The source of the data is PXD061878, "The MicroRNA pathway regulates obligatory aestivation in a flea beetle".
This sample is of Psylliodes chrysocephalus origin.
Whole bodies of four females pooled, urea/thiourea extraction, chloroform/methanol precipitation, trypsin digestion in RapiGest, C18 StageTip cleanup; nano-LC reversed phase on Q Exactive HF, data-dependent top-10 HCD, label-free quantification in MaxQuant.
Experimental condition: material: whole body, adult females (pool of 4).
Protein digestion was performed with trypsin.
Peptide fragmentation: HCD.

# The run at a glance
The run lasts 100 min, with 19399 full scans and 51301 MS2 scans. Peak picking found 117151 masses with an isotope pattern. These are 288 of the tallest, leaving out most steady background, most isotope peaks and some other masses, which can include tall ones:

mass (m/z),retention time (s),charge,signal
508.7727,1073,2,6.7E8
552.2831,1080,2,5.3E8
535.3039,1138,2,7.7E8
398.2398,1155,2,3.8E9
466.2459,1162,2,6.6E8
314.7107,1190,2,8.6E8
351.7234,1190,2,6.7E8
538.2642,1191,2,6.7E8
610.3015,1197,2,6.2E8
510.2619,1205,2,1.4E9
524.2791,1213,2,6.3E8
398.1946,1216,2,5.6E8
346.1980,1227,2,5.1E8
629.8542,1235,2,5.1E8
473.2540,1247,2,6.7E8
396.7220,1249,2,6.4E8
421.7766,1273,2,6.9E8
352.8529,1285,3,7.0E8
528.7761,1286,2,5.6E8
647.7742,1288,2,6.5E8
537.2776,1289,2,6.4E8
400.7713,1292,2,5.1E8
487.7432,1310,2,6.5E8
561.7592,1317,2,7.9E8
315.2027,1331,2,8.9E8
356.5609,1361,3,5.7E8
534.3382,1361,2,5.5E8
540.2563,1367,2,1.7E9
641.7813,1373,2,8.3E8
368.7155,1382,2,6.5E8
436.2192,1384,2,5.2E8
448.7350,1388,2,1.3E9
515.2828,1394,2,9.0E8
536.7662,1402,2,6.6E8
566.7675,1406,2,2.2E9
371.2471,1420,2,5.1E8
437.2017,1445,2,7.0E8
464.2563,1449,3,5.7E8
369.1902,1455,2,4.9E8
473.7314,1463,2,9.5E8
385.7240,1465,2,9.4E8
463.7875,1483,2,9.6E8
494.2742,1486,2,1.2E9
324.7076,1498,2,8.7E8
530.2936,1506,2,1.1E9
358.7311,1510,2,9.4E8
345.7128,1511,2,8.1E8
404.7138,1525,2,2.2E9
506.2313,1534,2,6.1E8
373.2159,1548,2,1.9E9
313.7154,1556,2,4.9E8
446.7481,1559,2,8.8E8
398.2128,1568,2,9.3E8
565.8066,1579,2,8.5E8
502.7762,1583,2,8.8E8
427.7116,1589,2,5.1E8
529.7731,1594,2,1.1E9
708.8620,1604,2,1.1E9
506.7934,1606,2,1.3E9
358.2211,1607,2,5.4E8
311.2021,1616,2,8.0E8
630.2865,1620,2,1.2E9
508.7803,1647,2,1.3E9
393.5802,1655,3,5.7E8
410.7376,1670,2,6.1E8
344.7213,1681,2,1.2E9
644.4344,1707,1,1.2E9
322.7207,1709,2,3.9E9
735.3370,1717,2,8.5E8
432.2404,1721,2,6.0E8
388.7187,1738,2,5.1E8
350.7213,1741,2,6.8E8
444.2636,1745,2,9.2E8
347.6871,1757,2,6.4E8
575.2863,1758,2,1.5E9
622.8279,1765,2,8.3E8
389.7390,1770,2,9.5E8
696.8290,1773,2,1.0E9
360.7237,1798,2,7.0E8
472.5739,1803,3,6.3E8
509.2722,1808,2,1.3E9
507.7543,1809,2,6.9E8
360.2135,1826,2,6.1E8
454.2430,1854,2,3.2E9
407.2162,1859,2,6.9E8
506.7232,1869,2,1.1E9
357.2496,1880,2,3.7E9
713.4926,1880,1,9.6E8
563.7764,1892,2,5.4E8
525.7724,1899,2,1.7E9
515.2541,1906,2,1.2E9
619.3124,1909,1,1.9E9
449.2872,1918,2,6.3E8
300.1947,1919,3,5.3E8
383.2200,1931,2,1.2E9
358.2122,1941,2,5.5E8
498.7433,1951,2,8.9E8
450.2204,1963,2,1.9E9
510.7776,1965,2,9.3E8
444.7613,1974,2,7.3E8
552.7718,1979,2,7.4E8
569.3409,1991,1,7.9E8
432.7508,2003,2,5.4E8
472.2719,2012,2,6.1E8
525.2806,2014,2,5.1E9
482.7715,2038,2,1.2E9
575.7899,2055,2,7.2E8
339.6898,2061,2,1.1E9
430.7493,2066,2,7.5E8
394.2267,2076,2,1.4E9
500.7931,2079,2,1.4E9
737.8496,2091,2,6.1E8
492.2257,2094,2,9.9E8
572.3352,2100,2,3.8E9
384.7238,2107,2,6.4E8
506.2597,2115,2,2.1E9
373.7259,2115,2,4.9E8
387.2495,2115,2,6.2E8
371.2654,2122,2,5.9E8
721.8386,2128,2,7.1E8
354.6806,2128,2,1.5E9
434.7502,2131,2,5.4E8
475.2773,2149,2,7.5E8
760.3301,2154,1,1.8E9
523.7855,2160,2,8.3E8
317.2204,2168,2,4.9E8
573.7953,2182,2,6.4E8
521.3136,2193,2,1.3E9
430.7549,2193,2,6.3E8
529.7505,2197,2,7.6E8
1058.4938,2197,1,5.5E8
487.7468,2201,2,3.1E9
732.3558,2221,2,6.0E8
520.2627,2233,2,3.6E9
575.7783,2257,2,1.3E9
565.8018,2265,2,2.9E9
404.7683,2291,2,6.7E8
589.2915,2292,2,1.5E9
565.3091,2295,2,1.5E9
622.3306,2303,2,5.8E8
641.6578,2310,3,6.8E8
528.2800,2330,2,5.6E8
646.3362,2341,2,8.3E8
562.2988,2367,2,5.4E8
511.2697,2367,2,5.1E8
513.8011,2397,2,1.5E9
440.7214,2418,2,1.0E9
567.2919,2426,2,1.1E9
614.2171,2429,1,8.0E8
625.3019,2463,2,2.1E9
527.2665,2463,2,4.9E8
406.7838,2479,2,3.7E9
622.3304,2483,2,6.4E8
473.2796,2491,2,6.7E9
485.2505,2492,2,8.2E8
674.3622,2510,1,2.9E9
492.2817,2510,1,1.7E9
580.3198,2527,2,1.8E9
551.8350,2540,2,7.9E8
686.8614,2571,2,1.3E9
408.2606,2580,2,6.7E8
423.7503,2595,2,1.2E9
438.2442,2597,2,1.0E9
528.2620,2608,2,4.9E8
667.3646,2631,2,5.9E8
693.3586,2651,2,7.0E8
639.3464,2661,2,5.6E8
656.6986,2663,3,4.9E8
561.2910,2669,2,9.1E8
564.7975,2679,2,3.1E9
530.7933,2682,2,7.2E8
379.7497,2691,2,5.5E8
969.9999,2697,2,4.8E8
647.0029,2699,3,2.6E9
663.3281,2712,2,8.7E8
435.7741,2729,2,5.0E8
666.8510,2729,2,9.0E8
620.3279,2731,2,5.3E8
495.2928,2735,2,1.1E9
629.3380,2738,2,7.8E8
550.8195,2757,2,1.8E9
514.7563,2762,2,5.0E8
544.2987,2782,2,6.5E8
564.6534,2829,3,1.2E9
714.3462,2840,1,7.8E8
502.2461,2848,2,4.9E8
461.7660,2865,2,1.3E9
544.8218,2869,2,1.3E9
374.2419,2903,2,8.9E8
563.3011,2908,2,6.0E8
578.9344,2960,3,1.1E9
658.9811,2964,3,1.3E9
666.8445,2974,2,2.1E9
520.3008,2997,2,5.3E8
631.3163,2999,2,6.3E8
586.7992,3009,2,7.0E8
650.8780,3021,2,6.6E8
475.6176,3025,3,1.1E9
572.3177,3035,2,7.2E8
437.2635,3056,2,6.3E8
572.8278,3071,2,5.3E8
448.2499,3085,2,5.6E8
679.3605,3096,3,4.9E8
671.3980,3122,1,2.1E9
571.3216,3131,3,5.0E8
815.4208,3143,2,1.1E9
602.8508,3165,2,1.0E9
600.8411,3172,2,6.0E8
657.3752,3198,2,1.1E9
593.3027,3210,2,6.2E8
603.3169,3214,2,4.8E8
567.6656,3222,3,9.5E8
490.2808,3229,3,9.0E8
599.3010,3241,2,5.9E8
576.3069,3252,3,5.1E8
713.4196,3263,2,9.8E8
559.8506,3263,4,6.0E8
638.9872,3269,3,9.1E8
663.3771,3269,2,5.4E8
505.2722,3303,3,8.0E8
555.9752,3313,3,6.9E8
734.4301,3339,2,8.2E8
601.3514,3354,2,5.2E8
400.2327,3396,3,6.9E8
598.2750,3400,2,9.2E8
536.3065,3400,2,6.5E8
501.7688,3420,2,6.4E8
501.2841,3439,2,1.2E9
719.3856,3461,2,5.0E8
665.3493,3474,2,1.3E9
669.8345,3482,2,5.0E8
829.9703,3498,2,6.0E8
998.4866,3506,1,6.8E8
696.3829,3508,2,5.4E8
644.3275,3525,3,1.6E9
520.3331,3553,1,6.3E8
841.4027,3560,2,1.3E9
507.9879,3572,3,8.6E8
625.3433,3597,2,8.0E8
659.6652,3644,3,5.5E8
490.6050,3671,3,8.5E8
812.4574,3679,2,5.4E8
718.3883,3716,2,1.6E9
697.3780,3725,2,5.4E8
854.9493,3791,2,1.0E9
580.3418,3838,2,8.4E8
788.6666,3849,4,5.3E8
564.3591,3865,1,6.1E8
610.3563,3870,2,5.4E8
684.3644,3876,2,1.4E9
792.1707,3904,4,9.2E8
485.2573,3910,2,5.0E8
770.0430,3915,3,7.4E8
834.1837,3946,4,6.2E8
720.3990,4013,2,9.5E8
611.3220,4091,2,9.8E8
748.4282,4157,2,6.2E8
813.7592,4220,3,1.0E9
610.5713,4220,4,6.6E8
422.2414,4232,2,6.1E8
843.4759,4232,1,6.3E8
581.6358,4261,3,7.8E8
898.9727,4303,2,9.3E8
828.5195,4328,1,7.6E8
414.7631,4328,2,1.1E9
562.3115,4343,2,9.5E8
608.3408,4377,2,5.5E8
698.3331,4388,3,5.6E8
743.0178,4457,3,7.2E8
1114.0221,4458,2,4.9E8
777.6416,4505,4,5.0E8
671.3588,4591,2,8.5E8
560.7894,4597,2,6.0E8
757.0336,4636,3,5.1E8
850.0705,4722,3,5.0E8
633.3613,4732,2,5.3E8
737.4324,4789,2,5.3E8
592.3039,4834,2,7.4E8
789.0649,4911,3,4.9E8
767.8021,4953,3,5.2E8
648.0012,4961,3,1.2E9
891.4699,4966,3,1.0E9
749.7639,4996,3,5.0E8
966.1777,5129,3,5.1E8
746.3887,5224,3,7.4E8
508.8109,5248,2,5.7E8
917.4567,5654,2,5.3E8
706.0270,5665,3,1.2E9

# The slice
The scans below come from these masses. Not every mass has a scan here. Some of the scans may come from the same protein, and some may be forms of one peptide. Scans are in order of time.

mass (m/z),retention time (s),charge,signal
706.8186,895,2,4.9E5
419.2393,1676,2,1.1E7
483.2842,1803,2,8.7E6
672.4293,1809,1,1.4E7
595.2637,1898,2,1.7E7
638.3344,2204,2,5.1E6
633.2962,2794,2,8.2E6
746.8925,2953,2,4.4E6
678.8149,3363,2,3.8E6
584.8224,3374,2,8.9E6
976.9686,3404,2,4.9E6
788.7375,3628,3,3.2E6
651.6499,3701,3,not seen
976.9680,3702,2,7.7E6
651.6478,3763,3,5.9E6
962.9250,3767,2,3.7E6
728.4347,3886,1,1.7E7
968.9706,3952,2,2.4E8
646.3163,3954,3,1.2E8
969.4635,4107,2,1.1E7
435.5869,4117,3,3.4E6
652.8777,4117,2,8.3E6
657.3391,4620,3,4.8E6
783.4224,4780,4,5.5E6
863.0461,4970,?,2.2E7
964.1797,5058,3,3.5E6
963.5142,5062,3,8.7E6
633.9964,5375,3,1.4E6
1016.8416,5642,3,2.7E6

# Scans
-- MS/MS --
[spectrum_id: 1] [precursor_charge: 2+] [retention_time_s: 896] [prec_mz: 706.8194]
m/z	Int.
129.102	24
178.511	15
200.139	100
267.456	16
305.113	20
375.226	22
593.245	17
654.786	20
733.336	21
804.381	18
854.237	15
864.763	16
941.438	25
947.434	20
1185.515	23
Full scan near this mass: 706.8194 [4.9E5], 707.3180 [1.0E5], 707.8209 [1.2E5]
Best candidate: NIDEHANEDVEK (confidence 90%)
Source protein: Ras-related protein Rab-10 (PSYICH_LOCUS13875, A0A9P0D8B2)
Peak identities: 200.139 (a2) | 941.438 (y8) | 129.102 (y1-H2O) | 1185.515 (y10) | 375.226 (y3) | 733.336 (y6) | 804.381 (y7) | 593.245 (y10^2)

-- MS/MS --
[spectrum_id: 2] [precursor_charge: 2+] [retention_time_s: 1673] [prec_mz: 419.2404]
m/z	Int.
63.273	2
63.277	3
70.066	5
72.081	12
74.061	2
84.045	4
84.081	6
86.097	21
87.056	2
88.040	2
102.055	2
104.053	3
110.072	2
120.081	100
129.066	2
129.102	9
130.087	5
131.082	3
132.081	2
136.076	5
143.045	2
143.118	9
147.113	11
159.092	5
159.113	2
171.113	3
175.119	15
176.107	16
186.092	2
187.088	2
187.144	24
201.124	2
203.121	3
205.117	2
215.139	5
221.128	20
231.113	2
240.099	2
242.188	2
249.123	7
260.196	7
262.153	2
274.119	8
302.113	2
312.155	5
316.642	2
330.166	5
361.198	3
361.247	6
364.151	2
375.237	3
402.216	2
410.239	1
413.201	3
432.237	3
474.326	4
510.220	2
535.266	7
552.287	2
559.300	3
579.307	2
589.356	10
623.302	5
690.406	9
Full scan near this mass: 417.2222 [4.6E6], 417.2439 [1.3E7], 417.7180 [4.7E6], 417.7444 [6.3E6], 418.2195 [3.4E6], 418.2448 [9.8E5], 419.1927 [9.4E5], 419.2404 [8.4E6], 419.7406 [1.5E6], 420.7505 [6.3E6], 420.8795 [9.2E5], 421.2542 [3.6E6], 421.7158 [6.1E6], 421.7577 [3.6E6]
Best candidate: FTDITIK (confidence 99%)
Source protein: 4-alpha-glucanotransferase (PSYICH_LOCUS3778, A0A9P0G975)
Peak identities: 120.081 (imm(F)) | 187.144 (int IT-CO) | 86.097 (imm(L/I)) | 221.128 (a2) | 147.113 (y1) | 589.356 (y5) | 690.406 (y6) | 129.102 (y1-H2O) | 260.196 (y2) | 249.123 (b2) | 361.247 (y3) | 84.081 (imm(K-NH3)) | 215.139 (int IT) | 330.166 (int TDI) | 130.087 (y1-NH3) | 312.155 (int TDI-H2O) | 474.326 (y4) | 88.040 (imm(D)) | 74.061 (imm(T)) | 242.188 (y2-H2O) | 364.151 (b3) | 231.113 (b2-H2O) | 410.239 (prec-H2O^2)

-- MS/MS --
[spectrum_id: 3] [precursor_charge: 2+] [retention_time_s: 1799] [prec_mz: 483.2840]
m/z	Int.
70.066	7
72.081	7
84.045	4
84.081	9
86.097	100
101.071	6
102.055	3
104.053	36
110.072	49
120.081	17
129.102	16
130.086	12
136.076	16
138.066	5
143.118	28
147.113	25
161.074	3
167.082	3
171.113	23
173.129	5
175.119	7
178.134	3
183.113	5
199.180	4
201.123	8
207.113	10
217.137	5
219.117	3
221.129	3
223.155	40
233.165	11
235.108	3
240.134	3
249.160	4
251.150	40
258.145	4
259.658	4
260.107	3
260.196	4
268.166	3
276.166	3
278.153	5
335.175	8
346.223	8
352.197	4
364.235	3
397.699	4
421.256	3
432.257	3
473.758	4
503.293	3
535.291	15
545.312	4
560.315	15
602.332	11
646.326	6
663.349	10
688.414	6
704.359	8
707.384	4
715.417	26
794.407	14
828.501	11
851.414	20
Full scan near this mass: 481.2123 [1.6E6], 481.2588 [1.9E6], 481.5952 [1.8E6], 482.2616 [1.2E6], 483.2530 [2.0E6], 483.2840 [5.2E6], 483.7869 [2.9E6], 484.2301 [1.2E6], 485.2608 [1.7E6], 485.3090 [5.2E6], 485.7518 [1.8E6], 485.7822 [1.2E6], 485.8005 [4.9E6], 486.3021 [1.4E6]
Best candidate: HLLGPLGMK (confidence 99%)
Source protein: 4-alpha-glucanotransferase (PSYICH_LOCUS3778, A0A9P0G975)
Peak identities: 86.097 (imm(L/I)) | 110.072 (imm(H)) | 223.155 (a2) | 251.150 (b2) | 104.053 (imm(M)) | 143.118 (int LG-CO) | 715.417 (y7) | 147.113 (y1) | 171.113 (int LG) | 129.102 (y1-H2O) | 130.086 (y1-NH3) | 828.501 (y8) | 602.332 (y6) | 84.081 (imm(K-NH3)) | 346.223 (b3-H2O) | 335.175 (y3) | 70.066 (imm(P)) | 688.414 (b7) | 278.153 (y2) | 545.312 (y5) | 259.658 (b5^2) | 421.256 (b4) | 364.235 (b3) | 268.166 (int LGP)

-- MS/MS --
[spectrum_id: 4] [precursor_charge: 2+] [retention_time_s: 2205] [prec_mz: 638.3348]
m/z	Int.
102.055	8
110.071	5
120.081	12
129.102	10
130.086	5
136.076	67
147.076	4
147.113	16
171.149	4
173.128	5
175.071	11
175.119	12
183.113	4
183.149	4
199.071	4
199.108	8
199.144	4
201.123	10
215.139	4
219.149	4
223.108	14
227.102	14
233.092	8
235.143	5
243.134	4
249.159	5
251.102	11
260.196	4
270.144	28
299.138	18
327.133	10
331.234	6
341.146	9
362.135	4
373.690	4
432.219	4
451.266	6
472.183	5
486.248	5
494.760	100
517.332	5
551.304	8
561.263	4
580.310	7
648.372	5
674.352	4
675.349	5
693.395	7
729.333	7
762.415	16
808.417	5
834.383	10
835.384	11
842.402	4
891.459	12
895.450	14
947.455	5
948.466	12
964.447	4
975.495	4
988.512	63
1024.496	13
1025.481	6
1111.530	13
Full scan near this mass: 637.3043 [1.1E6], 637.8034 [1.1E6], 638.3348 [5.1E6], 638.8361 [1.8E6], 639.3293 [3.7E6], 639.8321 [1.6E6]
Best candidate: SSLPENMSVAIK (confidence 99%)
Source protein: 4-alpha-glucanotransferase (PSYICH_LOCUS3778, A0A9P0G975)
Peak identities: 494.760 (y9^2) | 988.512 (y9) | 270.144 (b3-H2O) | 147.113 (y1) | 762.415 (y7) | 227.102 (int PE) | 891.459 (y8) | 175.071 (b2) | 129.102 (y1-H2O) | 201.123 (int SL) | 341.146 (int PEN) | 551.304 (y10^2) | 199.108 (int PE-CO) | 102.055 (imm(E)) | 331.234 (y3) | 486.248 (y9-NH3^2) | 173.128 (int SL-CO) | 517.332 (y5) | 648.372 (y6) | 130.086 (y1-NH3) | 472.183 (int PENM) | 260.196 (y2) | 147.076 (a2) | 183.113 (int SL-H2O)
Probably mixed in: YSESDIEYLR [z=2] - 175.119 (y1) | 251.102 (b2) | 451.266 (y3) | 580.310 (y4) | 693.395 (y5) | 808.417 (y6) | 895.450 (y7) | 1024.496 (y8) | 1111.530 (y9)

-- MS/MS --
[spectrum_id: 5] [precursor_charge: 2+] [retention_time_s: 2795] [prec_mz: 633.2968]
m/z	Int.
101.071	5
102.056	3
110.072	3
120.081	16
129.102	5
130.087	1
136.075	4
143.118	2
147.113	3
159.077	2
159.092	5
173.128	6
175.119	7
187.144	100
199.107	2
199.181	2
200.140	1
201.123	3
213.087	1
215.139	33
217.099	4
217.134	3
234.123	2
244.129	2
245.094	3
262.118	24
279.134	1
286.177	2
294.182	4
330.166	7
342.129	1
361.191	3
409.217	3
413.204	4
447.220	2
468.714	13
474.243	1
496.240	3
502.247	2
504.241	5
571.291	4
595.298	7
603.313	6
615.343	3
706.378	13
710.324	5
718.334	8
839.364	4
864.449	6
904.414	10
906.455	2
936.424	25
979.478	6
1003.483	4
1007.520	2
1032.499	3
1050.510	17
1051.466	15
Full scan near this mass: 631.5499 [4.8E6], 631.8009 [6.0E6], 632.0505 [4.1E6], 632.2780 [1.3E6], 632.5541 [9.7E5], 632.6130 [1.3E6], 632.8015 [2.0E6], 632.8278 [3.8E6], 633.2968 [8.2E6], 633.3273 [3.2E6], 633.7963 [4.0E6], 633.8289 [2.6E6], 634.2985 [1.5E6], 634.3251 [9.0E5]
Best candidate: TLDPEDWAYR (confidence 99%)
Source protein: 4-alpha-glucanotransferase (PSYICH_LOCUS3778, A0A9P0G975)
Peak identities: 187.144 (a2) | 215.139 (b2) | 936.424 (y7) | 468.714 (y7^2) | 330.166 (b3) | 595.298 (y4) | 175.119 (y1) | 710.324 (y5) | 159.092 (imm(W)) | 136.075 (imm(Y)) | 839.364 (y6) | 102.056 (imm(E)) | 409.217 (y3) | 342.129 (int DPE) | 213.087 (int DP)
Probably mixed in: TLADGTPLSDFK [z=2] - 147.113 (y1) | 286.177 (b3) | 294.182 (y2) | 496.240 (y4) | 706.378 (y6) | 864.449 (y8) | 979.478 (y9) | 1050.510 (y10)

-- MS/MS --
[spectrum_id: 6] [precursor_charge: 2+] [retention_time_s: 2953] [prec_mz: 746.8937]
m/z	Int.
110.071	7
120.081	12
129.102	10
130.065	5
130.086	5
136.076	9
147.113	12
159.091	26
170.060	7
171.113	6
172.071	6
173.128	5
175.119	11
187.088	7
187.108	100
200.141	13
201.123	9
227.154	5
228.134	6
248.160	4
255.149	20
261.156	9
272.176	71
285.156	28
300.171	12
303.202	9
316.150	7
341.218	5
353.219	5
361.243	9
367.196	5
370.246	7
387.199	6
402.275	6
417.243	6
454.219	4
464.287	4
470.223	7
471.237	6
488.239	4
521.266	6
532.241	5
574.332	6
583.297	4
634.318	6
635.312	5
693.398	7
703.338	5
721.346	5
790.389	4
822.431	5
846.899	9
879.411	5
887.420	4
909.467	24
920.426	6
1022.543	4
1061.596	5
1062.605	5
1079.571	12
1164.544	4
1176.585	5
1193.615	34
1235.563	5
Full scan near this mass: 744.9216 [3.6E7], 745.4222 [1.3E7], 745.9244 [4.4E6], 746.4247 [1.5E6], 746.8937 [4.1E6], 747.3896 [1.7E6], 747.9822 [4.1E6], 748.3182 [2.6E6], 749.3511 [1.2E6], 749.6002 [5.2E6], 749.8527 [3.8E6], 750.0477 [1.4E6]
Best candidate: WINGLSEYQVGVK (confidence 99%)
Source protein: 4-alpha-glucanotransferase (PSYICH_LOCUS3778, A0A9P0G975)
Peak identities: 272.176 (a2) | 1193.615 (y11) | 285.156 (int ING) | 159.091 (imm(W)) | 909.467 (y8) | 300.171 (b2) | 147.113 (y1) | 1079.571 (y10) | 129.102 (y1-H2O) | 303.202 (y3) | 136.076 (imm(Y)) | 693.398 (y6) | 402.275 (y4) | 471.237 (b4) | 130.086 (y1-NH3) | 1176.585 (y11-NH3) | 822.431 (y7) | 1022.543 (y9)

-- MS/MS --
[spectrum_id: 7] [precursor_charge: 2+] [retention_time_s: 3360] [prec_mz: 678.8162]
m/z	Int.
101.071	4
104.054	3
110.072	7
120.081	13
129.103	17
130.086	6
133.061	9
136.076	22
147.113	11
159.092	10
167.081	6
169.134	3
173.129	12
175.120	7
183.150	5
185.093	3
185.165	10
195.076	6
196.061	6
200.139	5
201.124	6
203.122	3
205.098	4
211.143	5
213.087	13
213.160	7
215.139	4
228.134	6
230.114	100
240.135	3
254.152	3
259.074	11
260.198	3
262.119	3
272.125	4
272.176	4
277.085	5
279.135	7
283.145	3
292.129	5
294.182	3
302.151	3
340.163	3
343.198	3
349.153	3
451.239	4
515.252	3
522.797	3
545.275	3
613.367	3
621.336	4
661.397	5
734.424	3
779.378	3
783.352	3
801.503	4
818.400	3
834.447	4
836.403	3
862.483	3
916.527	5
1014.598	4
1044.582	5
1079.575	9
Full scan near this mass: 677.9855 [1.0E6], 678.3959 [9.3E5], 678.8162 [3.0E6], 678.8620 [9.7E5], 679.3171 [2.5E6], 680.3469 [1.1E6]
Best candidate: FGGSPVGSFYQPN (confidence 99%)
Source protein: 4-alpha-glucanotransferase (PSYICH_LOCUS3778, A0A9P0G975)
Peak identities: 230.114 (y2) | 136.076 (imm(Y)) | 120.081 (imm(F)) | 213.087 (y2-NH3) | 133.061 (y1) | 292.129 (int GSF) | 101.071 (imm(Q)) | 205.098 (b2) | 818.400 (b9-H2O) | 340.163 (y3-H2O) | 836.403 (b9) | 545.275 (b6) | 349.153 (b4) | 262.119 (b3) | 254.152 (int PVG)

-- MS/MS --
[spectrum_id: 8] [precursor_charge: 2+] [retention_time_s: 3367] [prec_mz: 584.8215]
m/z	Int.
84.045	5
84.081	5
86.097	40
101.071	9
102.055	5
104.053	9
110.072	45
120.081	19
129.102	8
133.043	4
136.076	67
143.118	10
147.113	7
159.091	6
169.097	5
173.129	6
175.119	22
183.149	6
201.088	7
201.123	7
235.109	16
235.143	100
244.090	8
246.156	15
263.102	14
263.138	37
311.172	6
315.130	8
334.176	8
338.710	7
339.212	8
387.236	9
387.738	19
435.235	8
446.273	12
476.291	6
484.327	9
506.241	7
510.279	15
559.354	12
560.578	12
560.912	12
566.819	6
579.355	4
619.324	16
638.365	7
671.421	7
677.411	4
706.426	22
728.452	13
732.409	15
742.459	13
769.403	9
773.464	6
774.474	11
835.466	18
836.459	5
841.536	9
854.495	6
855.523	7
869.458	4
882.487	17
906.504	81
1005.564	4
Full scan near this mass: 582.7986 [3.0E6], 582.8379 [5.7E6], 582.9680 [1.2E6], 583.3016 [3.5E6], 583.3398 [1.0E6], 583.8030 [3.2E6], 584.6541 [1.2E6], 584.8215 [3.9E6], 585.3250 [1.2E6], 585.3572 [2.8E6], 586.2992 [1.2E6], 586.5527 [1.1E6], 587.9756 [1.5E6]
Best candidate: YVAEFLSLAR (confidence 99%)
Source protein: 4-alpha-glucanotransferase (PSYICH_LOCUS3778, A0A9P0G975)
Peak identities: 235.143 (a2) | 906.504 (y8) | 136.076 (imm(Y)) | 86.097 (imm(L/I)) | 263.138 (b2) | 175.119 (y1) | 706.426 (y6) | 120.081 (imm(F)) | 835.466 (y7) | 246.156 (y2) | 446.273 (y4) | 559.354 (y5) | 334.176 (b3) | 201.088 (int AE) | 201.123 (int LS) | 173.129 (int LS-CO) | 102.055 (imm(E)) | 84.045 (imm(E-H2O)) | 1005.564 (y9)

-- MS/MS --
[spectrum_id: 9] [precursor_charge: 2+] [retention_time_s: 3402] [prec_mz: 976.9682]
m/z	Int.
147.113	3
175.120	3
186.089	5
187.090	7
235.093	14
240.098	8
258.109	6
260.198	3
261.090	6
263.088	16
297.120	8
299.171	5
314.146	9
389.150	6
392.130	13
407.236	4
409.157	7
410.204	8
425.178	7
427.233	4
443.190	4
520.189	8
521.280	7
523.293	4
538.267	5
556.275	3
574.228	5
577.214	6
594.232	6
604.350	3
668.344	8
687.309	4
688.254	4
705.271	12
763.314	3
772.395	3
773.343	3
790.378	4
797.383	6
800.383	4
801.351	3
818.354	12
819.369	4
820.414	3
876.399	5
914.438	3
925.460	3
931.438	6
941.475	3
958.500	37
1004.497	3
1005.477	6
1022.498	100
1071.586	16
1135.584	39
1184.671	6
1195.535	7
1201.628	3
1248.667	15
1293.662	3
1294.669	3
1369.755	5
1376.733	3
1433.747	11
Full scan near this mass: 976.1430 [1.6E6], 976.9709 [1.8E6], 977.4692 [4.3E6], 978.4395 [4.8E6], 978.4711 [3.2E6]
Best candidate: MMEQGQILPQEFNM(ox)LK (confidence 99%)
Source protein: Uncharacterized protein (PSYICH_LOCUS1754, A0A9P0CJC7)
Peak identities: 1022.498 (y8) | 1135.584 (y9) | 958.500 (y8-CH4SO) | 1071.586 (y9-CH4SO) | 263.088 (b2) | 1248.667 (y10) | 235.093 (a2) | 392.130 (b3) | 705.271 (b6) | 818.354 (b7) | 1433.747 (y12) | 314.146 (int QGQ) | 668.344 (y5) | 520.189 (b4) | 240.098 (int EQ-H2O) | 409.157 (int FNM(ox)) | 521.280 (y4) | 1005.477 (y8-NH3) | 389.150 (int MEQ) | 1184.671 (y10-CH4SO) | 797.383 (y6) | 931.438 (b8) | 258.109 (int EQ) | 577.214 (b5) | 261.090 (int ME) | 1369.755 (y12-CH4SO) | 299.171 (int GQI) | 186.089 (int QG) | 407.236 (y3) | 443.190 (int EQGQ) | 427.233 (int QGQI) | 147.113 (y1) | 1004.497 (y8-H2O) | 1376.733 (y11) | 763.314 (int PQEFNM(ox)) | 260.198 (y2) | 772.395 (y13-H2O^2) | 604.350 (y5-CH4SO)

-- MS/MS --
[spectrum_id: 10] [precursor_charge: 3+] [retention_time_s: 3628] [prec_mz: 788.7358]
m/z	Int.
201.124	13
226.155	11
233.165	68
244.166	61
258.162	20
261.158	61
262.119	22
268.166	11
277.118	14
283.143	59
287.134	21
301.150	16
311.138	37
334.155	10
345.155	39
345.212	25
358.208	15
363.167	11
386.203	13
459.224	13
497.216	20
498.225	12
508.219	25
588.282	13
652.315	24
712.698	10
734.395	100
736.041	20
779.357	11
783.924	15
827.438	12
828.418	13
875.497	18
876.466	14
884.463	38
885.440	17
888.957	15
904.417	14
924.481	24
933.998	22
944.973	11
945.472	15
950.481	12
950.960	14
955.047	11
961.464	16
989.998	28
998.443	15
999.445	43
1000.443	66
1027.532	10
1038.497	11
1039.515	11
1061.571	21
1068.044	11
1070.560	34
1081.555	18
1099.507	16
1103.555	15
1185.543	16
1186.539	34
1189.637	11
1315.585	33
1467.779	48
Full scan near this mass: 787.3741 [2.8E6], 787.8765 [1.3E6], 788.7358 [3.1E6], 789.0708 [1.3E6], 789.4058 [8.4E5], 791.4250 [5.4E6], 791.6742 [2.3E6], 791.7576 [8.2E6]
Best candidate: YFWVNSVPTEGEIRPDLVNK selected as M+1 (confidence 90%)
Source protein: 4-alpha-glucanotransferase (PSYICH_LOCUS3778, A0A9P0G975)
Peak identities: 734.395 (y13^2) | 261.158 (y2) | 283.143 (a2) | 1467.779 (y13) | 884.463 (y16^2) | 311.138 (b2) | 933.998 (y17^2) | 497.216 (b3) | 301.150 (int VNS) | 783.924 (y14^2) | 827.438 (y15^2) | 779.357 (b6-H2O)

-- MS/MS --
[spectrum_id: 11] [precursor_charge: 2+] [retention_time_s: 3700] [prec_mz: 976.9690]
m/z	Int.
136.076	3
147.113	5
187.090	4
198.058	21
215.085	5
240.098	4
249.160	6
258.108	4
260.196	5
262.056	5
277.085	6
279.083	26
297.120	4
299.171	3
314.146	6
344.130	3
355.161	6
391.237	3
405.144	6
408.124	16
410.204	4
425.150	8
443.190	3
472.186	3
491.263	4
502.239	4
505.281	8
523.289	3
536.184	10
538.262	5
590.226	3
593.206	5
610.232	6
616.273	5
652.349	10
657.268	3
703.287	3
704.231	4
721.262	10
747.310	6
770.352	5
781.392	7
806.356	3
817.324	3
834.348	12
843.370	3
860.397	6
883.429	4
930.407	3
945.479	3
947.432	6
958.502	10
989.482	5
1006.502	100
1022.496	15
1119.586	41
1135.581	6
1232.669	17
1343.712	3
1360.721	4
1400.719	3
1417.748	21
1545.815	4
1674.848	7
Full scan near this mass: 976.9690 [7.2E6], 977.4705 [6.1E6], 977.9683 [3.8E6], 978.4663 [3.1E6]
Best candidate: MM(ox)EQGQILPQEFNMLK (confidence 80%) / M(ox)MEQGQILPQEFNMLK (confidence 15%)
Source protein: Uncharacterized protein (PSYICH_LOCUS1754, A0A9P0CJC7)
Peak identities, assuming the first: 1006.502 (y8) | 1119.586 (y9) | 279.083 (b2) | 1417.748 (y12) | 1232.669 (y10) | 408.124 (b3) | 834.348 (b7) | 721.262 (b6) | 536.184 (b4) | 652.349 (y5) | 505.281 (y4) | 781.392 (y6) | 1674.848 (y14) | 947.432 (b8) | 355.161 (int PQE) | 747.310 (int PQEFNM) | 277.085 (int M(ox)E) | 405.144 (int M(ox)EQ) | 314.146 (int QGQ) | 770.352 (b7-CH4SO) | 215.085 (b2-CH4SO) | 989.482 (y8-NH3) | 147.113 (y1) | 260.196 (y2) | 616.273 (int PQEFN) | 593.206 (b5) | 240.098 (int EQ-H2O) | 883.429 (b8-CH4SO) | 704.231 (b6-NH3) | 258.108 (int EQ) | 1545.815 (y13) | 1360.721 (y11) | 817.324 (b7-NH3) | 472.186 (b4-CH4SO) | 299.171 (int GQI) | 930.407 (b8-NH3) | 806.356 (a7) | 657.268 (b6-CH4SO) | 391.237 (y3) | 344.130 (b3-CH4SO) | 443.190 (int EQGQ) | 1343.712 (y11-NH3) | 1400.719 (y12-NH3)

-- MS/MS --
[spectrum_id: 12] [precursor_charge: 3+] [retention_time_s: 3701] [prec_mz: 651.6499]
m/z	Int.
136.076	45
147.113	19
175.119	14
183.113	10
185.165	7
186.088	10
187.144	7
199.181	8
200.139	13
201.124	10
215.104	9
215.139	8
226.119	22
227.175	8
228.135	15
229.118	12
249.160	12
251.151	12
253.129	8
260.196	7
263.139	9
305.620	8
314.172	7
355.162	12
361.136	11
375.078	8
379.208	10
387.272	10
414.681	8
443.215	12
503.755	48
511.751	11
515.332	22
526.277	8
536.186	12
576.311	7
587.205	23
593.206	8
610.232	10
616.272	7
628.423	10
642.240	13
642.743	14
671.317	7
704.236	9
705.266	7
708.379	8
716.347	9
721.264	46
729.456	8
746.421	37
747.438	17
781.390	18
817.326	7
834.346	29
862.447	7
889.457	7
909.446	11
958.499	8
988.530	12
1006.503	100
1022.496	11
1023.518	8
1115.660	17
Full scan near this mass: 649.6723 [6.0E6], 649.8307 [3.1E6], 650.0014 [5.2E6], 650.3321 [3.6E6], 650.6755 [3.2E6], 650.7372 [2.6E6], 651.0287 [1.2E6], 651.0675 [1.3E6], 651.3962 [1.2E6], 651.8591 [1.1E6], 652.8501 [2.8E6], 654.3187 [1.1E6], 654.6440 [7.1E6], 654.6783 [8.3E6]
Best candidate: MM(ox)EQGQILPQEFNMLK (confidence 55%) / M(ox)MEQGQILPQEFNMLK (confidence 45%)
Source protein: Uncharacterized protein (PSYICH_LOCUS1754, A0A9P0CJC7)
Peak identities, assuming the first: 1006.503 (y8) | 503.755 (y8^2) | 721.264 (b6) | 834.346 (b7) | 147.113 (y1) | 781.390 (y6) | 355.162 (int PQE) | 536.186 (b4) | 909.446 (y7) | 704.236 (b6-NH3) | 593.206 (b5) | 817.326 (b7-NH3) | 260.196 (y2) | 616.272 (int PQEFN)

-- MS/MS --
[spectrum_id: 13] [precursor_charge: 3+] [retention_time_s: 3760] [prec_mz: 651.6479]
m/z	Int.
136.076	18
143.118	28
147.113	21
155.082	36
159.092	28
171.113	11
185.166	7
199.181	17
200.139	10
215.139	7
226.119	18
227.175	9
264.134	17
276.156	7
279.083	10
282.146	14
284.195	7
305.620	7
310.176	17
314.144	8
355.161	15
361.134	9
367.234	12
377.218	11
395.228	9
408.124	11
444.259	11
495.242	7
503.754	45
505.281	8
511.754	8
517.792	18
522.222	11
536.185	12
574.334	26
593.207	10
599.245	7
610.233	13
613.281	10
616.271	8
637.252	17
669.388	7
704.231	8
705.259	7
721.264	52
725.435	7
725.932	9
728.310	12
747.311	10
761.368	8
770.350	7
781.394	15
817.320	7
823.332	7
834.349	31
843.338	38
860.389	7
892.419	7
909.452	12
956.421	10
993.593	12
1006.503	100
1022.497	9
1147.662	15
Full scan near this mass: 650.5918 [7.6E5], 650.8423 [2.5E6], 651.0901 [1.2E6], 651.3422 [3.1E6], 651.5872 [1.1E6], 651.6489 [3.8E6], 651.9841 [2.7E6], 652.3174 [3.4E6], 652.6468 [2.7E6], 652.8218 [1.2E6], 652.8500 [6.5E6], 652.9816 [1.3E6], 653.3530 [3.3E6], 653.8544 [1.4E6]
Best candidate: M(ox)MEQGQILPQEFNMLK (confidence 55%) / MM(ox)EQGQILPQEFNMLK (confidence 45%)
Source protein: Uncharacterized protein (PSYICH_LOCUS1754, A0A9P0CJC7)
Peak identities, assuming the first: 1006.503 (y8) | 721.264 (b6) | 503.754 (y8^2) | 834.349 (b7) | 147.113 (y1) | 781.394 (y6) | 355.161 (int PQE) | 536.185 (b4) | 909.452 (y7) | 408.124 (b3) | 747.311 (int PQEFNM) | 593.207 (b5) | 279.083 (b2) | 616.271 (int PQEFN) | 314.144 (int QGQ) | 505.281 (y4) | 704.231 (b6-NH3) | 495.242 (y8-NH3^2) | 817.320 (b7-NH3) | 892.419 (y7-NH3) | 770.350 (b7-CH4SO)

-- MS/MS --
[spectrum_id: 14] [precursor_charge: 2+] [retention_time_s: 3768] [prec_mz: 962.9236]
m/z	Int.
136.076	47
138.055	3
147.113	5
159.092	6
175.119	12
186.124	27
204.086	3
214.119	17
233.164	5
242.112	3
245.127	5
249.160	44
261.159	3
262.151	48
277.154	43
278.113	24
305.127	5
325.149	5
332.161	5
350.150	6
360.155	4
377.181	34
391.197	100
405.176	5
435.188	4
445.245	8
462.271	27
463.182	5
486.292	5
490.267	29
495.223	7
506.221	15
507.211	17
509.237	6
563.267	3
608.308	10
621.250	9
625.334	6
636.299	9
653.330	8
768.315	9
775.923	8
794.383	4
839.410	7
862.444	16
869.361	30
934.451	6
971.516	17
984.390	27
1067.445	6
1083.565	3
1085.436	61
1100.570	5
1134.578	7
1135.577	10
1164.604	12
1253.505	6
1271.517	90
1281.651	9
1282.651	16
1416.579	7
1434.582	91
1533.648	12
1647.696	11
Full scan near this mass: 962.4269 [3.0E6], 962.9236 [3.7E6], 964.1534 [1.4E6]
Best candidate: LYNVYWTDTFDEDSR selected as M+1 (confidence 99%)
Source protein: 4-alpha-glucanotransferase (PSYICH_LOCUS3778, A0A9P0G975)
Peak identities: 391.197 (b3) | 1434.582 (y11) | 1271.517 (y10) | 1085.436 (y9) | 262.151 (y2) | 136.076 (imm(Y)) | 249.160 (a2) | 277.154 (b2) | 377.181 (y3) | 869.361 (y7) | 490.267 (b4) | 984.390 (y8) | 462.271 (a4) | 186.124 (int NV-CO) | 278.113 (int YN) | 214.119 (int NV) | 506.221 (y4) | 1533.648 (y12) | 175.119 (y1) | 1647.696 (y13) | 768.315 (y6) | 621.250 (y5) | 636.299 (b5-NH3) | 653.330 (b5) | 839.410 (b6) | 1416.579 (y11-H2O) | 159.092 (imm(W)) | 1253.505 (y10-H2O) | 625.334 (a5) | 350.150 (int YW) | 245.127 (y2-NH3) | 435.188 (y7^2) | 360.155 (y3-NH3)

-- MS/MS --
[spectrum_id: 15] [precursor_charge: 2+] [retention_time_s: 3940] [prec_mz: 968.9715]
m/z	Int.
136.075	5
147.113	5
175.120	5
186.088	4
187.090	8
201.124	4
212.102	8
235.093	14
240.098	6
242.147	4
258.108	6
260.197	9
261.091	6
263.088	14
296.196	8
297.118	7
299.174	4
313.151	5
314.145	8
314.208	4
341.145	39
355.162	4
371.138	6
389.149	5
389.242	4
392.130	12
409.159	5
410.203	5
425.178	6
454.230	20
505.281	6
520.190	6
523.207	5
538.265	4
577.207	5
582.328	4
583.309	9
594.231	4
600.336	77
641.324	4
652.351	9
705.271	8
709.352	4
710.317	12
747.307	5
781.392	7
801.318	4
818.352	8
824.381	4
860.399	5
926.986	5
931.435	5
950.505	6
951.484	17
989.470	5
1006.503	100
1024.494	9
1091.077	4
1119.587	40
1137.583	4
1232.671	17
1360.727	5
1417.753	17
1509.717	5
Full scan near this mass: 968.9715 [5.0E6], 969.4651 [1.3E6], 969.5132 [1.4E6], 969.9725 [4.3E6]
Compared with scan 9, this peptide measures about 15.99 Da lighter. Shared peaks include that scan's b3, b4, b5, b6, b7, b8, y1 and y2. Shifted by that mass: scan 9's y4 to 505.281, y5 to 652.351, y6 to 781.392, y8 to 1006.503, y9 to 1119.587.
Best candidate: MMEQGQILPQEFNMLK (confidence 99%)
Source protein: Uncharacterized protein (PSYICH_LOCUS1754, A0A9P0CJC7)
Peak identities: 1006.503 (y8) | 1119.587 (y9) | 1232.671 (y10) | 1417.753 (y12) | 263.088 (b2) | 235.093 (a2) | 392.130 (b3) | 260.197 (y2) | 652.351 (y5) | 705.271 (b6) | 818.352 (b7) | 314.145 (int QGQ) | 781.392 (y6) | 240.098 (int EQ-H2O) | 261.091 (int ME) | 505.281 (y4) | 520.190 (b4) | 258.108 (int EQ) | 371.138 (int MEQ-H2O) | 931.435 (b8) | 147.113 (y1) | 989.470 (y8-NH3) | 1360.727 (y11) | 389.149 (int MEQ) | 577.207 (b5) | 355.162 (int PQE) | 186.088 (int QG) | 801.318 (b7-NH3) | 299.174 (int GQI)

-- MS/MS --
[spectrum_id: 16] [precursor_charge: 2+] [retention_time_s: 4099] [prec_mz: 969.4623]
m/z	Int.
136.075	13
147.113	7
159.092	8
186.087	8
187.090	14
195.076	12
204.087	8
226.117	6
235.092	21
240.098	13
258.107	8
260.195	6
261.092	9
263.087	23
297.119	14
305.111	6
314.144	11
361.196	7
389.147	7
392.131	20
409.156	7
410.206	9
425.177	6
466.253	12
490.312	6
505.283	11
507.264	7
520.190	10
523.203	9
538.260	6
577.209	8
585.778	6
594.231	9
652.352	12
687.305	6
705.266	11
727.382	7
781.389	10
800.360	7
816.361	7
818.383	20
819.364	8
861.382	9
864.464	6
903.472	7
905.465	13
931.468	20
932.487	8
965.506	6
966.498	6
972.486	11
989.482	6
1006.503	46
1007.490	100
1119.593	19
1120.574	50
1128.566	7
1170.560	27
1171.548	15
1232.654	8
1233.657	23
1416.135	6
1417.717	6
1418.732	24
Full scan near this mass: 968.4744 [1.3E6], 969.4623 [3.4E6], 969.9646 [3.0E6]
Relative to scan 15, this peptide measures about 0.98 Da heavier. The peaks in common include scan 15's b4, b5, b6, y1, y2, y4, y5 and y6. Shifted by that mass: that scan's y8 to 1007.490, y9 to 1120.574, y10 to 1233.657, y12 to 1418.732.
Best candidate: MMEQGQILPQ(deam)EFNMLK (confidence 95%)
Source protein: Uncharacterized protein (PSYICH_LOCUS1754, A0A9P0CJC7)
Peak identities: 1007.490 (y8) | 1120.574 (y9) | 1418.732 (y12) | 1233.657 (y10) | 263.087 (b2) | 235.092 (a2) | 392.131 (b3) | 240.098 (int EQ-H2O) | 652.352 (y5) | 314.144 (int QGQ) | 705.266 (b6) | 505.283 (y4) | 781.389 (y6) | 520.190 (b4) | 261.092 (int ME) | 258.107 (int EQ) | 186.087 (int QG) | 577.209 (b5) | 147.113 (y1) | 389.147 (int MEQ) | 989.482 (y8-H2O) | 260.195 (y2)

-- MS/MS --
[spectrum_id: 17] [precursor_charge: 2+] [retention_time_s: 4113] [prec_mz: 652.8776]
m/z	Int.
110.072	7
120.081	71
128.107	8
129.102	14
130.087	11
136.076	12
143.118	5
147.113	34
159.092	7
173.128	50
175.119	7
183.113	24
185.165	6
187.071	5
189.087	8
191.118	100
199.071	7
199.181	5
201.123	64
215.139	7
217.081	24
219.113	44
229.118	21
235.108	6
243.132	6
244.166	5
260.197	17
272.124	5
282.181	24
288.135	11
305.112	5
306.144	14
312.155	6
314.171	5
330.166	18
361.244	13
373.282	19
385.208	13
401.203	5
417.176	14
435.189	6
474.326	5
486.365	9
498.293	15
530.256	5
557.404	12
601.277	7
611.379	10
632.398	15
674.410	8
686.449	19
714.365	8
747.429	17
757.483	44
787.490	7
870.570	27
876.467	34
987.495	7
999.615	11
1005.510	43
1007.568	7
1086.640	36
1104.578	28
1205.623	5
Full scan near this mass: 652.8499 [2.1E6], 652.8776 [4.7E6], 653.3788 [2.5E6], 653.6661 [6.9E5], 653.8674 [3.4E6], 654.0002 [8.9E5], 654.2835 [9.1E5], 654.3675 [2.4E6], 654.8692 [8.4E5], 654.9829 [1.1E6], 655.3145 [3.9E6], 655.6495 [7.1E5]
Best candidate: AFSELAEAILIK (confidence 99%)
Source protein: Ras-related protein Rab-10 (PSYICH_LOCUS13875, A0A9P0D8B2)
Peak identities: 191.118 (a2) | 120.081 (imm(F)) | 219.113 (b2) | 757.483 (y7) | 1086.640 (y10) | 147.113 (y1) | 870.570 (y8) | 217.081 (int SE) | 686.449 (y6) | 373.282 (y3) | 330.166 (int SEL) | 260.197 (y2) | 129.102 (y1-H2O) | 417.176 (b4-H2O) | 306.144 (b3) | 385.208 (int LAEA) | 557.404 (y5) | 288.135 (b3-H2O) | 130.087 (y1-NH3) | 999.615 (y9) | 486.365 (y4) | 189.087 (int SE-CO) | 199.071 (int SE-H2O) | 215.139 (int EL-CO) | 312.155 (int SEL-H2O) | 435.189 (b4) | 243.132 (int EL) | 235.108 (int FS) | 401.203 (int SELA) | 314.171 (int ELA) | 530.256 (b5-H2O) | 272.124 (int AEA)

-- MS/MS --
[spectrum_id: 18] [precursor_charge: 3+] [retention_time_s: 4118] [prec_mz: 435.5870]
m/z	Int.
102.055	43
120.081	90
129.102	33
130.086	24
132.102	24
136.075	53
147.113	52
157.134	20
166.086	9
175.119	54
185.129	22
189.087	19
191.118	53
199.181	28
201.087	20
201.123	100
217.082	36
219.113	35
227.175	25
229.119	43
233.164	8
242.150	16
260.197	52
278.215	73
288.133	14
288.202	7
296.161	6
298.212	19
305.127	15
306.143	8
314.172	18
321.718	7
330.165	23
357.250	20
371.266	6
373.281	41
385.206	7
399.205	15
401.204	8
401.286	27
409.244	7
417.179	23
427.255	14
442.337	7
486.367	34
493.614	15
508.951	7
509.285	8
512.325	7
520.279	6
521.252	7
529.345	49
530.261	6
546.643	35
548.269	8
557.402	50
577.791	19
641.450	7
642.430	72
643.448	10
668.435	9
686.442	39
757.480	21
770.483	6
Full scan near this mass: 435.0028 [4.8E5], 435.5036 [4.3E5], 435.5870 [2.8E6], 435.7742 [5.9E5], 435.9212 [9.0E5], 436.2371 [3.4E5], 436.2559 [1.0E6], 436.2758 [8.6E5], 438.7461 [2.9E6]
The same neutral mass as scan 17, in a different charge state and at about the same time. Shared peaks include that scan's b3, y1, y2, y3, y4, y5, y6 and y7.
Best candidate: AFSELAEAILIK (confidence 99%)
Source protein: Ras-related protein Rab-10 (PSYICH_LOCUS13875, A0A9P0D8B2)
Peak identities: 120.081 (imm(F)) | 191.118 (a2) | 260.197 (y2) | 147.113 (y1) | 557.402 (y5) | 102.055 (imm(E)) | 373.281 (y3) | 686.442 (y6) | 219.113 (b2) | 486.367 (y4) | 129.102 (y1-H2O) | 130.086 (y1-NH3) | 330.165 (int SEL) | 417.179 (b4-H2O) | 757.480 (y7) | 298.212 (int AIL) | 314.172 (int ELA) | 288.133 (b3-H2O) | 427.255 (int EAIL) | 668.435 (y6-H2O) | 401.204 (int SELA) | 548.269 (b5) | 306.143 (b3) | 385.206 (int LAEA) | 296.161 (int ELA-H2O) | 530.261 (b5-H2O) | 520.279 (a5)

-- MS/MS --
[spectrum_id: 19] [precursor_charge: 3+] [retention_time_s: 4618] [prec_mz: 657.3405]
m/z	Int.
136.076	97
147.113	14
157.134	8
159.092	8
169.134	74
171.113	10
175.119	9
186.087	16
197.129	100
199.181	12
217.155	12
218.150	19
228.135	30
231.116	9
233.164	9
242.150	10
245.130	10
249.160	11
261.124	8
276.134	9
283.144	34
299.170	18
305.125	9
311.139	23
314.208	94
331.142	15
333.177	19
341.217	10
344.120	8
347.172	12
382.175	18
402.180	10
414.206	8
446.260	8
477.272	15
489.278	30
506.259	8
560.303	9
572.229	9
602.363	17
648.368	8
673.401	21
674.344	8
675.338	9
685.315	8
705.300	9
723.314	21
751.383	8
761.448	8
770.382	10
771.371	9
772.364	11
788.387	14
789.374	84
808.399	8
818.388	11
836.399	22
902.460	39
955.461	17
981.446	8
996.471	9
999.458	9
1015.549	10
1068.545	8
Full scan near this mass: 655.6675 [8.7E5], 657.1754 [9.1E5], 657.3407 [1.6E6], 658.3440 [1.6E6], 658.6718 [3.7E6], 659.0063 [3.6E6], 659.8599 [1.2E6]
Best candidate: no peptide assigned

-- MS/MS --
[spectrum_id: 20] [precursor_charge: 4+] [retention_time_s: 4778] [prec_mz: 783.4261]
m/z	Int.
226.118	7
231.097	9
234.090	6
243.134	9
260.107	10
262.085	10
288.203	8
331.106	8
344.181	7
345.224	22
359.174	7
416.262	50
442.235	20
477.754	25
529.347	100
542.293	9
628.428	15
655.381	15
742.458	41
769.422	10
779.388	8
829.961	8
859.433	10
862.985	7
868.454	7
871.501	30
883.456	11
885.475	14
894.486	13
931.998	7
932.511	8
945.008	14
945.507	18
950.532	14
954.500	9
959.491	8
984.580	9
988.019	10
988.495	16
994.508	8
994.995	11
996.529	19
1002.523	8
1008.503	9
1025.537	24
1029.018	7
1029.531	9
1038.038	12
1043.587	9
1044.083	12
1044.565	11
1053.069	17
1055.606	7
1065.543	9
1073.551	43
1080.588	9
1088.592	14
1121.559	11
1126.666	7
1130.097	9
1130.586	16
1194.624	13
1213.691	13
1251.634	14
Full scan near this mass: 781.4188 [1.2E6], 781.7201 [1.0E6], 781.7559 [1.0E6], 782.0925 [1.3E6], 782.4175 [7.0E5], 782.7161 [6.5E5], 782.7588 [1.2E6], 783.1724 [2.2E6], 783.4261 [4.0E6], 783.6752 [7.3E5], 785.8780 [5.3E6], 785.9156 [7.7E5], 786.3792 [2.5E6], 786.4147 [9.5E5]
Best candidate: NKLDALNNAAIEEVNGHLSAAIENVIAGIR selected as M+1 (confidence 99%)
Source protein: 4-alpha-glucanotransferase (PSYICH_LOCUS3778, A0A9P0G975)
Peak identities: 529.347 (y5) | 416.262 (y4) | 1073.551 (b21^2) | 742.458 (y7) | 871.501 (y8) | 477.754 (b9^2) | 1025.537 (b10) | 345.224 (y3) | 442.235 (b8^2) | 996.529 (y19^2) | 1053.069 (y20^2) | 655.381 (b6) | 1088.592 (y21^2) | 1251.634 (b24^2) | 1213.691 (y12) | 1194.624 (b23^2) | 1038.038 (b20^2) | 883.456 (b8) | 1044.565 (y20-NH3^2) | 769.422 (b7) | 988.019 (y19-NH3^2) | 542.293 (b5) | 954.500 (b9) | 1130.097 (b22^2) | 243.134 (int IE) | 1008.503 (b10-NH3) | 984.580 (y9) | 1002.523 (b19^2) | 288.203 (y2) | 1126.666 (y11) | 931.998 (y18^2) | 1029.018 (b20-H2O^2) | 226.118 (b2-NH3)

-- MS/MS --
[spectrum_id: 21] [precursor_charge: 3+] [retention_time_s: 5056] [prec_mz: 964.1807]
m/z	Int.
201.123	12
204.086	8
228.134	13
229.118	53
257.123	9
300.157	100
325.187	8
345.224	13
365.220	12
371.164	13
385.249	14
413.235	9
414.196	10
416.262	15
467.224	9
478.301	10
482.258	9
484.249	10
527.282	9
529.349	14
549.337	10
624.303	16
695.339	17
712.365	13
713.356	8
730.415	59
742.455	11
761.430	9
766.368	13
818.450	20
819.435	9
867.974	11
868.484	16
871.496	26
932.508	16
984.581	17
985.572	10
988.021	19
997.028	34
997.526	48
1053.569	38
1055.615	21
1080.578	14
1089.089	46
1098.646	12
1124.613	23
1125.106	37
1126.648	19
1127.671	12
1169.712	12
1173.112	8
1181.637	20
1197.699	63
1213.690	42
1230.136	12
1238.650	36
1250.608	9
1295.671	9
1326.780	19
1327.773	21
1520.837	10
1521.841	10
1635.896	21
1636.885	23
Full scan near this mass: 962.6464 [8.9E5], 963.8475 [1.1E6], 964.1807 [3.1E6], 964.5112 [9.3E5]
Best candidate: LDALNNAAIEEVN(deam)GHLSAAIENVIAGIR selected as M+2 (confidence 90%)
Source protein: 4-alpha-glucanotransferase (PSYICH_LOCUS3778, A0A9P0G975)
Peak identities: 300.157 (b3) | 229.118 (b2) | 997.526 (y19^2+i) | 1089.089 (y21^2) | 1213.690 (y12) | 1053.569 (y20^2) | 1125.106 (y22^2+i) | 1238.650 (y24^2) | 997.028 (y19^2) | 871.496 (y8) | 1124.613 (y22^2) | 1327.773 (y13+i) | 1055.615 (y10) | 1635.896 (y16) | 818.450 (y16^2) | 1181.637 (y23^2) | 1326.780 (y13) | 988.021 (y19-H2O^2) | 1126.648 (y11) | 984.581 (y9) | 695.339 (b7-NH3) | 624.303 (b6-NH3) | 932.508 (y18^2) | 416.262 (y4) | 529.349 (y5) | 1080.578 (y21-NH3^2) | 345.224 (y3) | 766.368 (b8-NH3) | 712.365 (b7) | 228.134 (int LN) | 1230.136 (y24-NH3^2) | 201.123 (a2) | 742.455 (y7) | 867.974 (y17^2) | 1521.841 (y15+i) | 414.196 (int DALN) | 1520.837 (y15) | 257.123 (int NAA) | 527.282 (b5) | 413.235 (b4) | 1173.112 (y23-NH3^2)

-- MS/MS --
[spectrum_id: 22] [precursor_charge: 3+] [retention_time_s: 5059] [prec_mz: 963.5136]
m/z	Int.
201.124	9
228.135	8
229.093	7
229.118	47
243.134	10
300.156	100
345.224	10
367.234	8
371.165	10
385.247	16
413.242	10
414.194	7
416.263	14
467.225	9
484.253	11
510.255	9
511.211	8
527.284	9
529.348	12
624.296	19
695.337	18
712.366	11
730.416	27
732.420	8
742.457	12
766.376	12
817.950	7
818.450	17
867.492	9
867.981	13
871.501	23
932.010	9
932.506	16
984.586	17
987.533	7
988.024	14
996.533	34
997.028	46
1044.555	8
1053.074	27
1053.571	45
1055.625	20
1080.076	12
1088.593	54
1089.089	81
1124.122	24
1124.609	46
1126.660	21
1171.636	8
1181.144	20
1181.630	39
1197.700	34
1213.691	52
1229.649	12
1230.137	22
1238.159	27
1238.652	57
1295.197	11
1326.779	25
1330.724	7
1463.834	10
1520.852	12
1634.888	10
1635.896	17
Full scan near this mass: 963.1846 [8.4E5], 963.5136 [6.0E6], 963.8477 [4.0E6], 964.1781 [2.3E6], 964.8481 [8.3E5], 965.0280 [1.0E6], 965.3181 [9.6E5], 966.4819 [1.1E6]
Best candidate: LDALNNAAIEEVN(deam)GHLSAAIENVIAGIR (confidence 95%)
Source protein: 4-alpha-glucanotransferase (PSYICH_LOCUS3778, A0A9P0G975)
Peak identities: 300.156 (b3) | 1089.089 (y21^2) | 1238.652 (y24^2) | 1213.691 (y12) | 229.118 (b2) | 997.028 (y19^2) | 1124.609 (y22^2) | 1053.571 (y20^2) | 1181.630 (y23^2) | 1326.779 (y13) | 871.501 (y8) | 1230.137 (y24-NH3^2) | 1126.660 (y11) | 1055.625 (y10) | 624.296 (b6-NH3) | 695.337 (b7-NH3) | 1635.896 (y16) | 818.450 (y16^2) | 984.586 (y9) | 932.506 (y18^2) | 385.247 (a4) | 988.024 (y19-H2O^2) | 416.263 (y4) | 867.981 (y17^2) | 742.457 (y7) | 1229.649 (y24-H2O^2) | 766.376 (b8-NH3) | 1080.076 (y21-H2O^2) | 529.348 (y5) | 1520.852 (y15) | 712.366 (b7) | 1295.197 (y25^2) | 413.242 (b4) | 1463.834 (y14) | 345.224 (y3) | 243.134 (int IE) | 527.284 (b5) | 510.255 (b5-NH3) | 201.124 (a2) | 228.135 (int LN) | 1044.555 (y20-H2O^2) | 732.420 (y14^2) | 229.093 (int NN) | 1330.724 (y26^2)

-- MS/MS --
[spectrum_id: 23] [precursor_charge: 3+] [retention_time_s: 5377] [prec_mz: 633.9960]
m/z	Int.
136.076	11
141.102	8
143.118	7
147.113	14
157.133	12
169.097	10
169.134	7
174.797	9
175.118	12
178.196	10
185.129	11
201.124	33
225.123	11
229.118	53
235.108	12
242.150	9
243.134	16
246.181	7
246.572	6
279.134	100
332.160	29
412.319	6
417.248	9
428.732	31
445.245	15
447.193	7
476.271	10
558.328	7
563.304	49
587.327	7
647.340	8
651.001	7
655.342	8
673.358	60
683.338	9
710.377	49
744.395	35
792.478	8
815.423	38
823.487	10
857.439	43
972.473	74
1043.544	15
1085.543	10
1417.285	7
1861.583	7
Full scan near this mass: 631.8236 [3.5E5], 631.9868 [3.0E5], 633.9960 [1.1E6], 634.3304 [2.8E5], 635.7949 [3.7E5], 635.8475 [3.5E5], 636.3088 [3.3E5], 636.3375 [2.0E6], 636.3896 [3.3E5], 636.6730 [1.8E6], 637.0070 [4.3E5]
Best candidate: PAYLLDAALDFFSTEVK (confidence 99%)
Source protein: 4-alpha-glucanotransferase (PSYICH_LOCUS3778, A0A9P0G975)
Peak identities: 972.473 (y8) | 673.358 (b6) | 229.118 (int LD) | 710.377 (y6) | 563.304 (y5) | 857.439 (y7) | 815.423 (b8) | 744.395 (b7) | 201.124 (int LD-CO) | 332.160 (b3) | 445.245 (b4) | 1043.544 (b10) | 147.113 (y1) | 157.133 (int AL-CO) | 235.108 (int AY) | 185.129 (int AL) | 136.076 (imm(Y)) | 1085.543 (y9) | 476.271 (y4) | 169.097 (b2) | 417.248 (a4) | 655.342 (b6-H2O) | 141.102 (a2) | 558.328 (b5) | 246.181 (y2)

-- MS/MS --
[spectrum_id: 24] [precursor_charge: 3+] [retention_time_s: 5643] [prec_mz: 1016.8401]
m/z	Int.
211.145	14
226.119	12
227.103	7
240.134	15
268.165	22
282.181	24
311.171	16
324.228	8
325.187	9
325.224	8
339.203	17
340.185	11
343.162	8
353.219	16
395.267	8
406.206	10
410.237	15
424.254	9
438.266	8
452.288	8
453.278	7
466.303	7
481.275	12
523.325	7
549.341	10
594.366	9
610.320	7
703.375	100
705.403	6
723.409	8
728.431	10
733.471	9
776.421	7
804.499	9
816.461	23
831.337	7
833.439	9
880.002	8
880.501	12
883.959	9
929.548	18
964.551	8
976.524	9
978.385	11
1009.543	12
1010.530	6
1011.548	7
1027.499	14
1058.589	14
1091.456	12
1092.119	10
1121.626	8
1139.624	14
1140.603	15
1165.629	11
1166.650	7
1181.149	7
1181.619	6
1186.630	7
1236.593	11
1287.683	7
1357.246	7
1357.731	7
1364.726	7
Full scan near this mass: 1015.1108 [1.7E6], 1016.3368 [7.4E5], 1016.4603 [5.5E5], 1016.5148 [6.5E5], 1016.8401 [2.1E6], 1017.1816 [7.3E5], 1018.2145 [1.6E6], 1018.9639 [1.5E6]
Best candidate: NDLTEEEFIPEIISETQELLPSISGSR selected as M+2 (confidence 90%)
Source protein: 4-alpha-glucanotransferase (PSYICH_LOCUS3778, A0A9P0G975)
Peak identities: 703.375 (y7) | 816.461 (y8) | 929.548 (y9) | 1058.589 (y10) | 340.185 (int IPE) | 406.206 (y4) | 324.228 (int LLP) | 343.162 (b3) | 831.337 (b7) | 1287.683 (y12)

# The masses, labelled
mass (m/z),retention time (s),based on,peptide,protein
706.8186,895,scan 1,NIDEHANEDVEK,Ras-related protein Rab-10 (A0A9P0D8B2)
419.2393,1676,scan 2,FTDITIK,4-alpha-glucanotransferase (A0A9P0G975)
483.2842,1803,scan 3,HLLGPLGMK,4-alpha-glucanotransferase (A0A9P0G975)
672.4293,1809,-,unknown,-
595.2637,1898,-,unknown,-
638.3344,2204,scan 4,SSLPENMSVAIK,4-alpha-glucanotransferase (A0A9P0G975)
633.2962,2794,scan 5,TLDPEDWAYR,4-alpha-glucanotransferase (A0A9P0G975)
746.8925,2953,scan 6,WINGLSEYQVGVK,4-alpha-glucanotransferase (A0A9P0G975)
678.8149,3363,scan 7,FGGSPVGSFYQPN,4-alpha-glucanotransferase (A0A9P0G975)
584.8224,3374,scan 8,YVAEFLSLAR,4-alpha-glucanotransferase (A0A9P0G975)
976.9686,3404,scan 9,MMEQGQILPQEFNM(ox)LK,Uncharacterized protein (A0A9P0CJC7)
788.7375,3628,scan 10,YFWVNSVPTEGEIRPDLVNK selected as M+1,4-alpha-glucanotransferase (A0A9P0G975)
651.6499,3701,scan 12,MM(ox)EQGQILPQEFNMLK (site uncertain),Uncharacterized protein (A0A9P0CJC7)
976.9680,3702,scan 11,MM(ox)EQGQILPQEFNMLK (site uncertain),Uncharacterized protein (A0A9P0CJC7)
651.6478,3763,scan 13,M(ox)MEQGQILPQEFNMLK (site uncertain),Uncharacterized protein (A0A9P0CJC7)
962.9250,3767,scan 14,LYNVYWTDTFDEDSR selected as M+1,4-alpha-glucanotransferase (A0A9P0G975)
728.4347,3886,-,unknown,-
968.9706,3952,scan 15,MMEQGQILPQEFNMLK,Uncharacterized protein (A0A9P0CJC7)
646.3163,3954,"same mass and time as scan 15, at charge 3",MMEQGQILPQEFNMLK,Uncharacterized protein (A0A9P0CJC7)
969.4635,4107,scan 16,MMEQGQILPQ(deam)EFNMLK,Uncharacterized protein (A0A9P0CJC7)
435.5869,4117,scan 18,AFSELAEAILIK,Ras-related protein Rab-10 (A0A9P0D8B2)
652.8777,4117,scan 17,AFSELAEAILIK,Ras-related protein Rab-10 (A0A9P0D8B2)
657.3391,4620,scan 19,unknown,-
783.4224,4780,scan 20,NKLDALNNAAIEEVNGHLSAAIENVIAGIR selected as M+1,4-alpha-glucanotransferase (A0A9P0G975)
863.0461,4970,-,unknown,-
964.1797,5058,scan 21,LDALNNAAIEEVN(deam)GHLSAAIENVIAGIR selected as M+2,4-alpha-glucanotransferase (A0A9P0G975)
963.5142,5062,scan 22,LDALNNAAIEEVN(deam)GHLSAAIENVIAGIR,4-alpha-glucanotransferase (A0A9P0G975)
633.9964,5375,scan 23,PAYLLDAALDFFSTEVK,4-alpha-glucanotransferase (A0A9P0G975)
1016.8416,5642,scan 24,NDLTEEEFIPEIISETQELLPSISGSR selected as M+2,4-alpha-glucanotransferase (A0A9P0G975)

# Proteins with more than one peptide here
- Scans 1, 17 and 18: 2 peptides of Ras-related protein Rab-10 (PSYICH_LOCUS13875, A0A9P0D8B2). These scans cover residues 106-117 and 162-173 of its 201 residues.
- Scans 2, 3, 4, 5, 6, 7, 8, 10, 14, 20, 21, 22, 23 and 24: 13 peptides of 4-alpha-glucanotransferase (PSYICH_LOCUS3778, A0A9P0G975). These scans cover residues 556-582, 865-881, 928-937, 976-990, 1000-1029, 1040-1046, 1219-1231, 1432-1444, 1483-1494, 1884-1903 and 1952-1970 of its 2276 residues.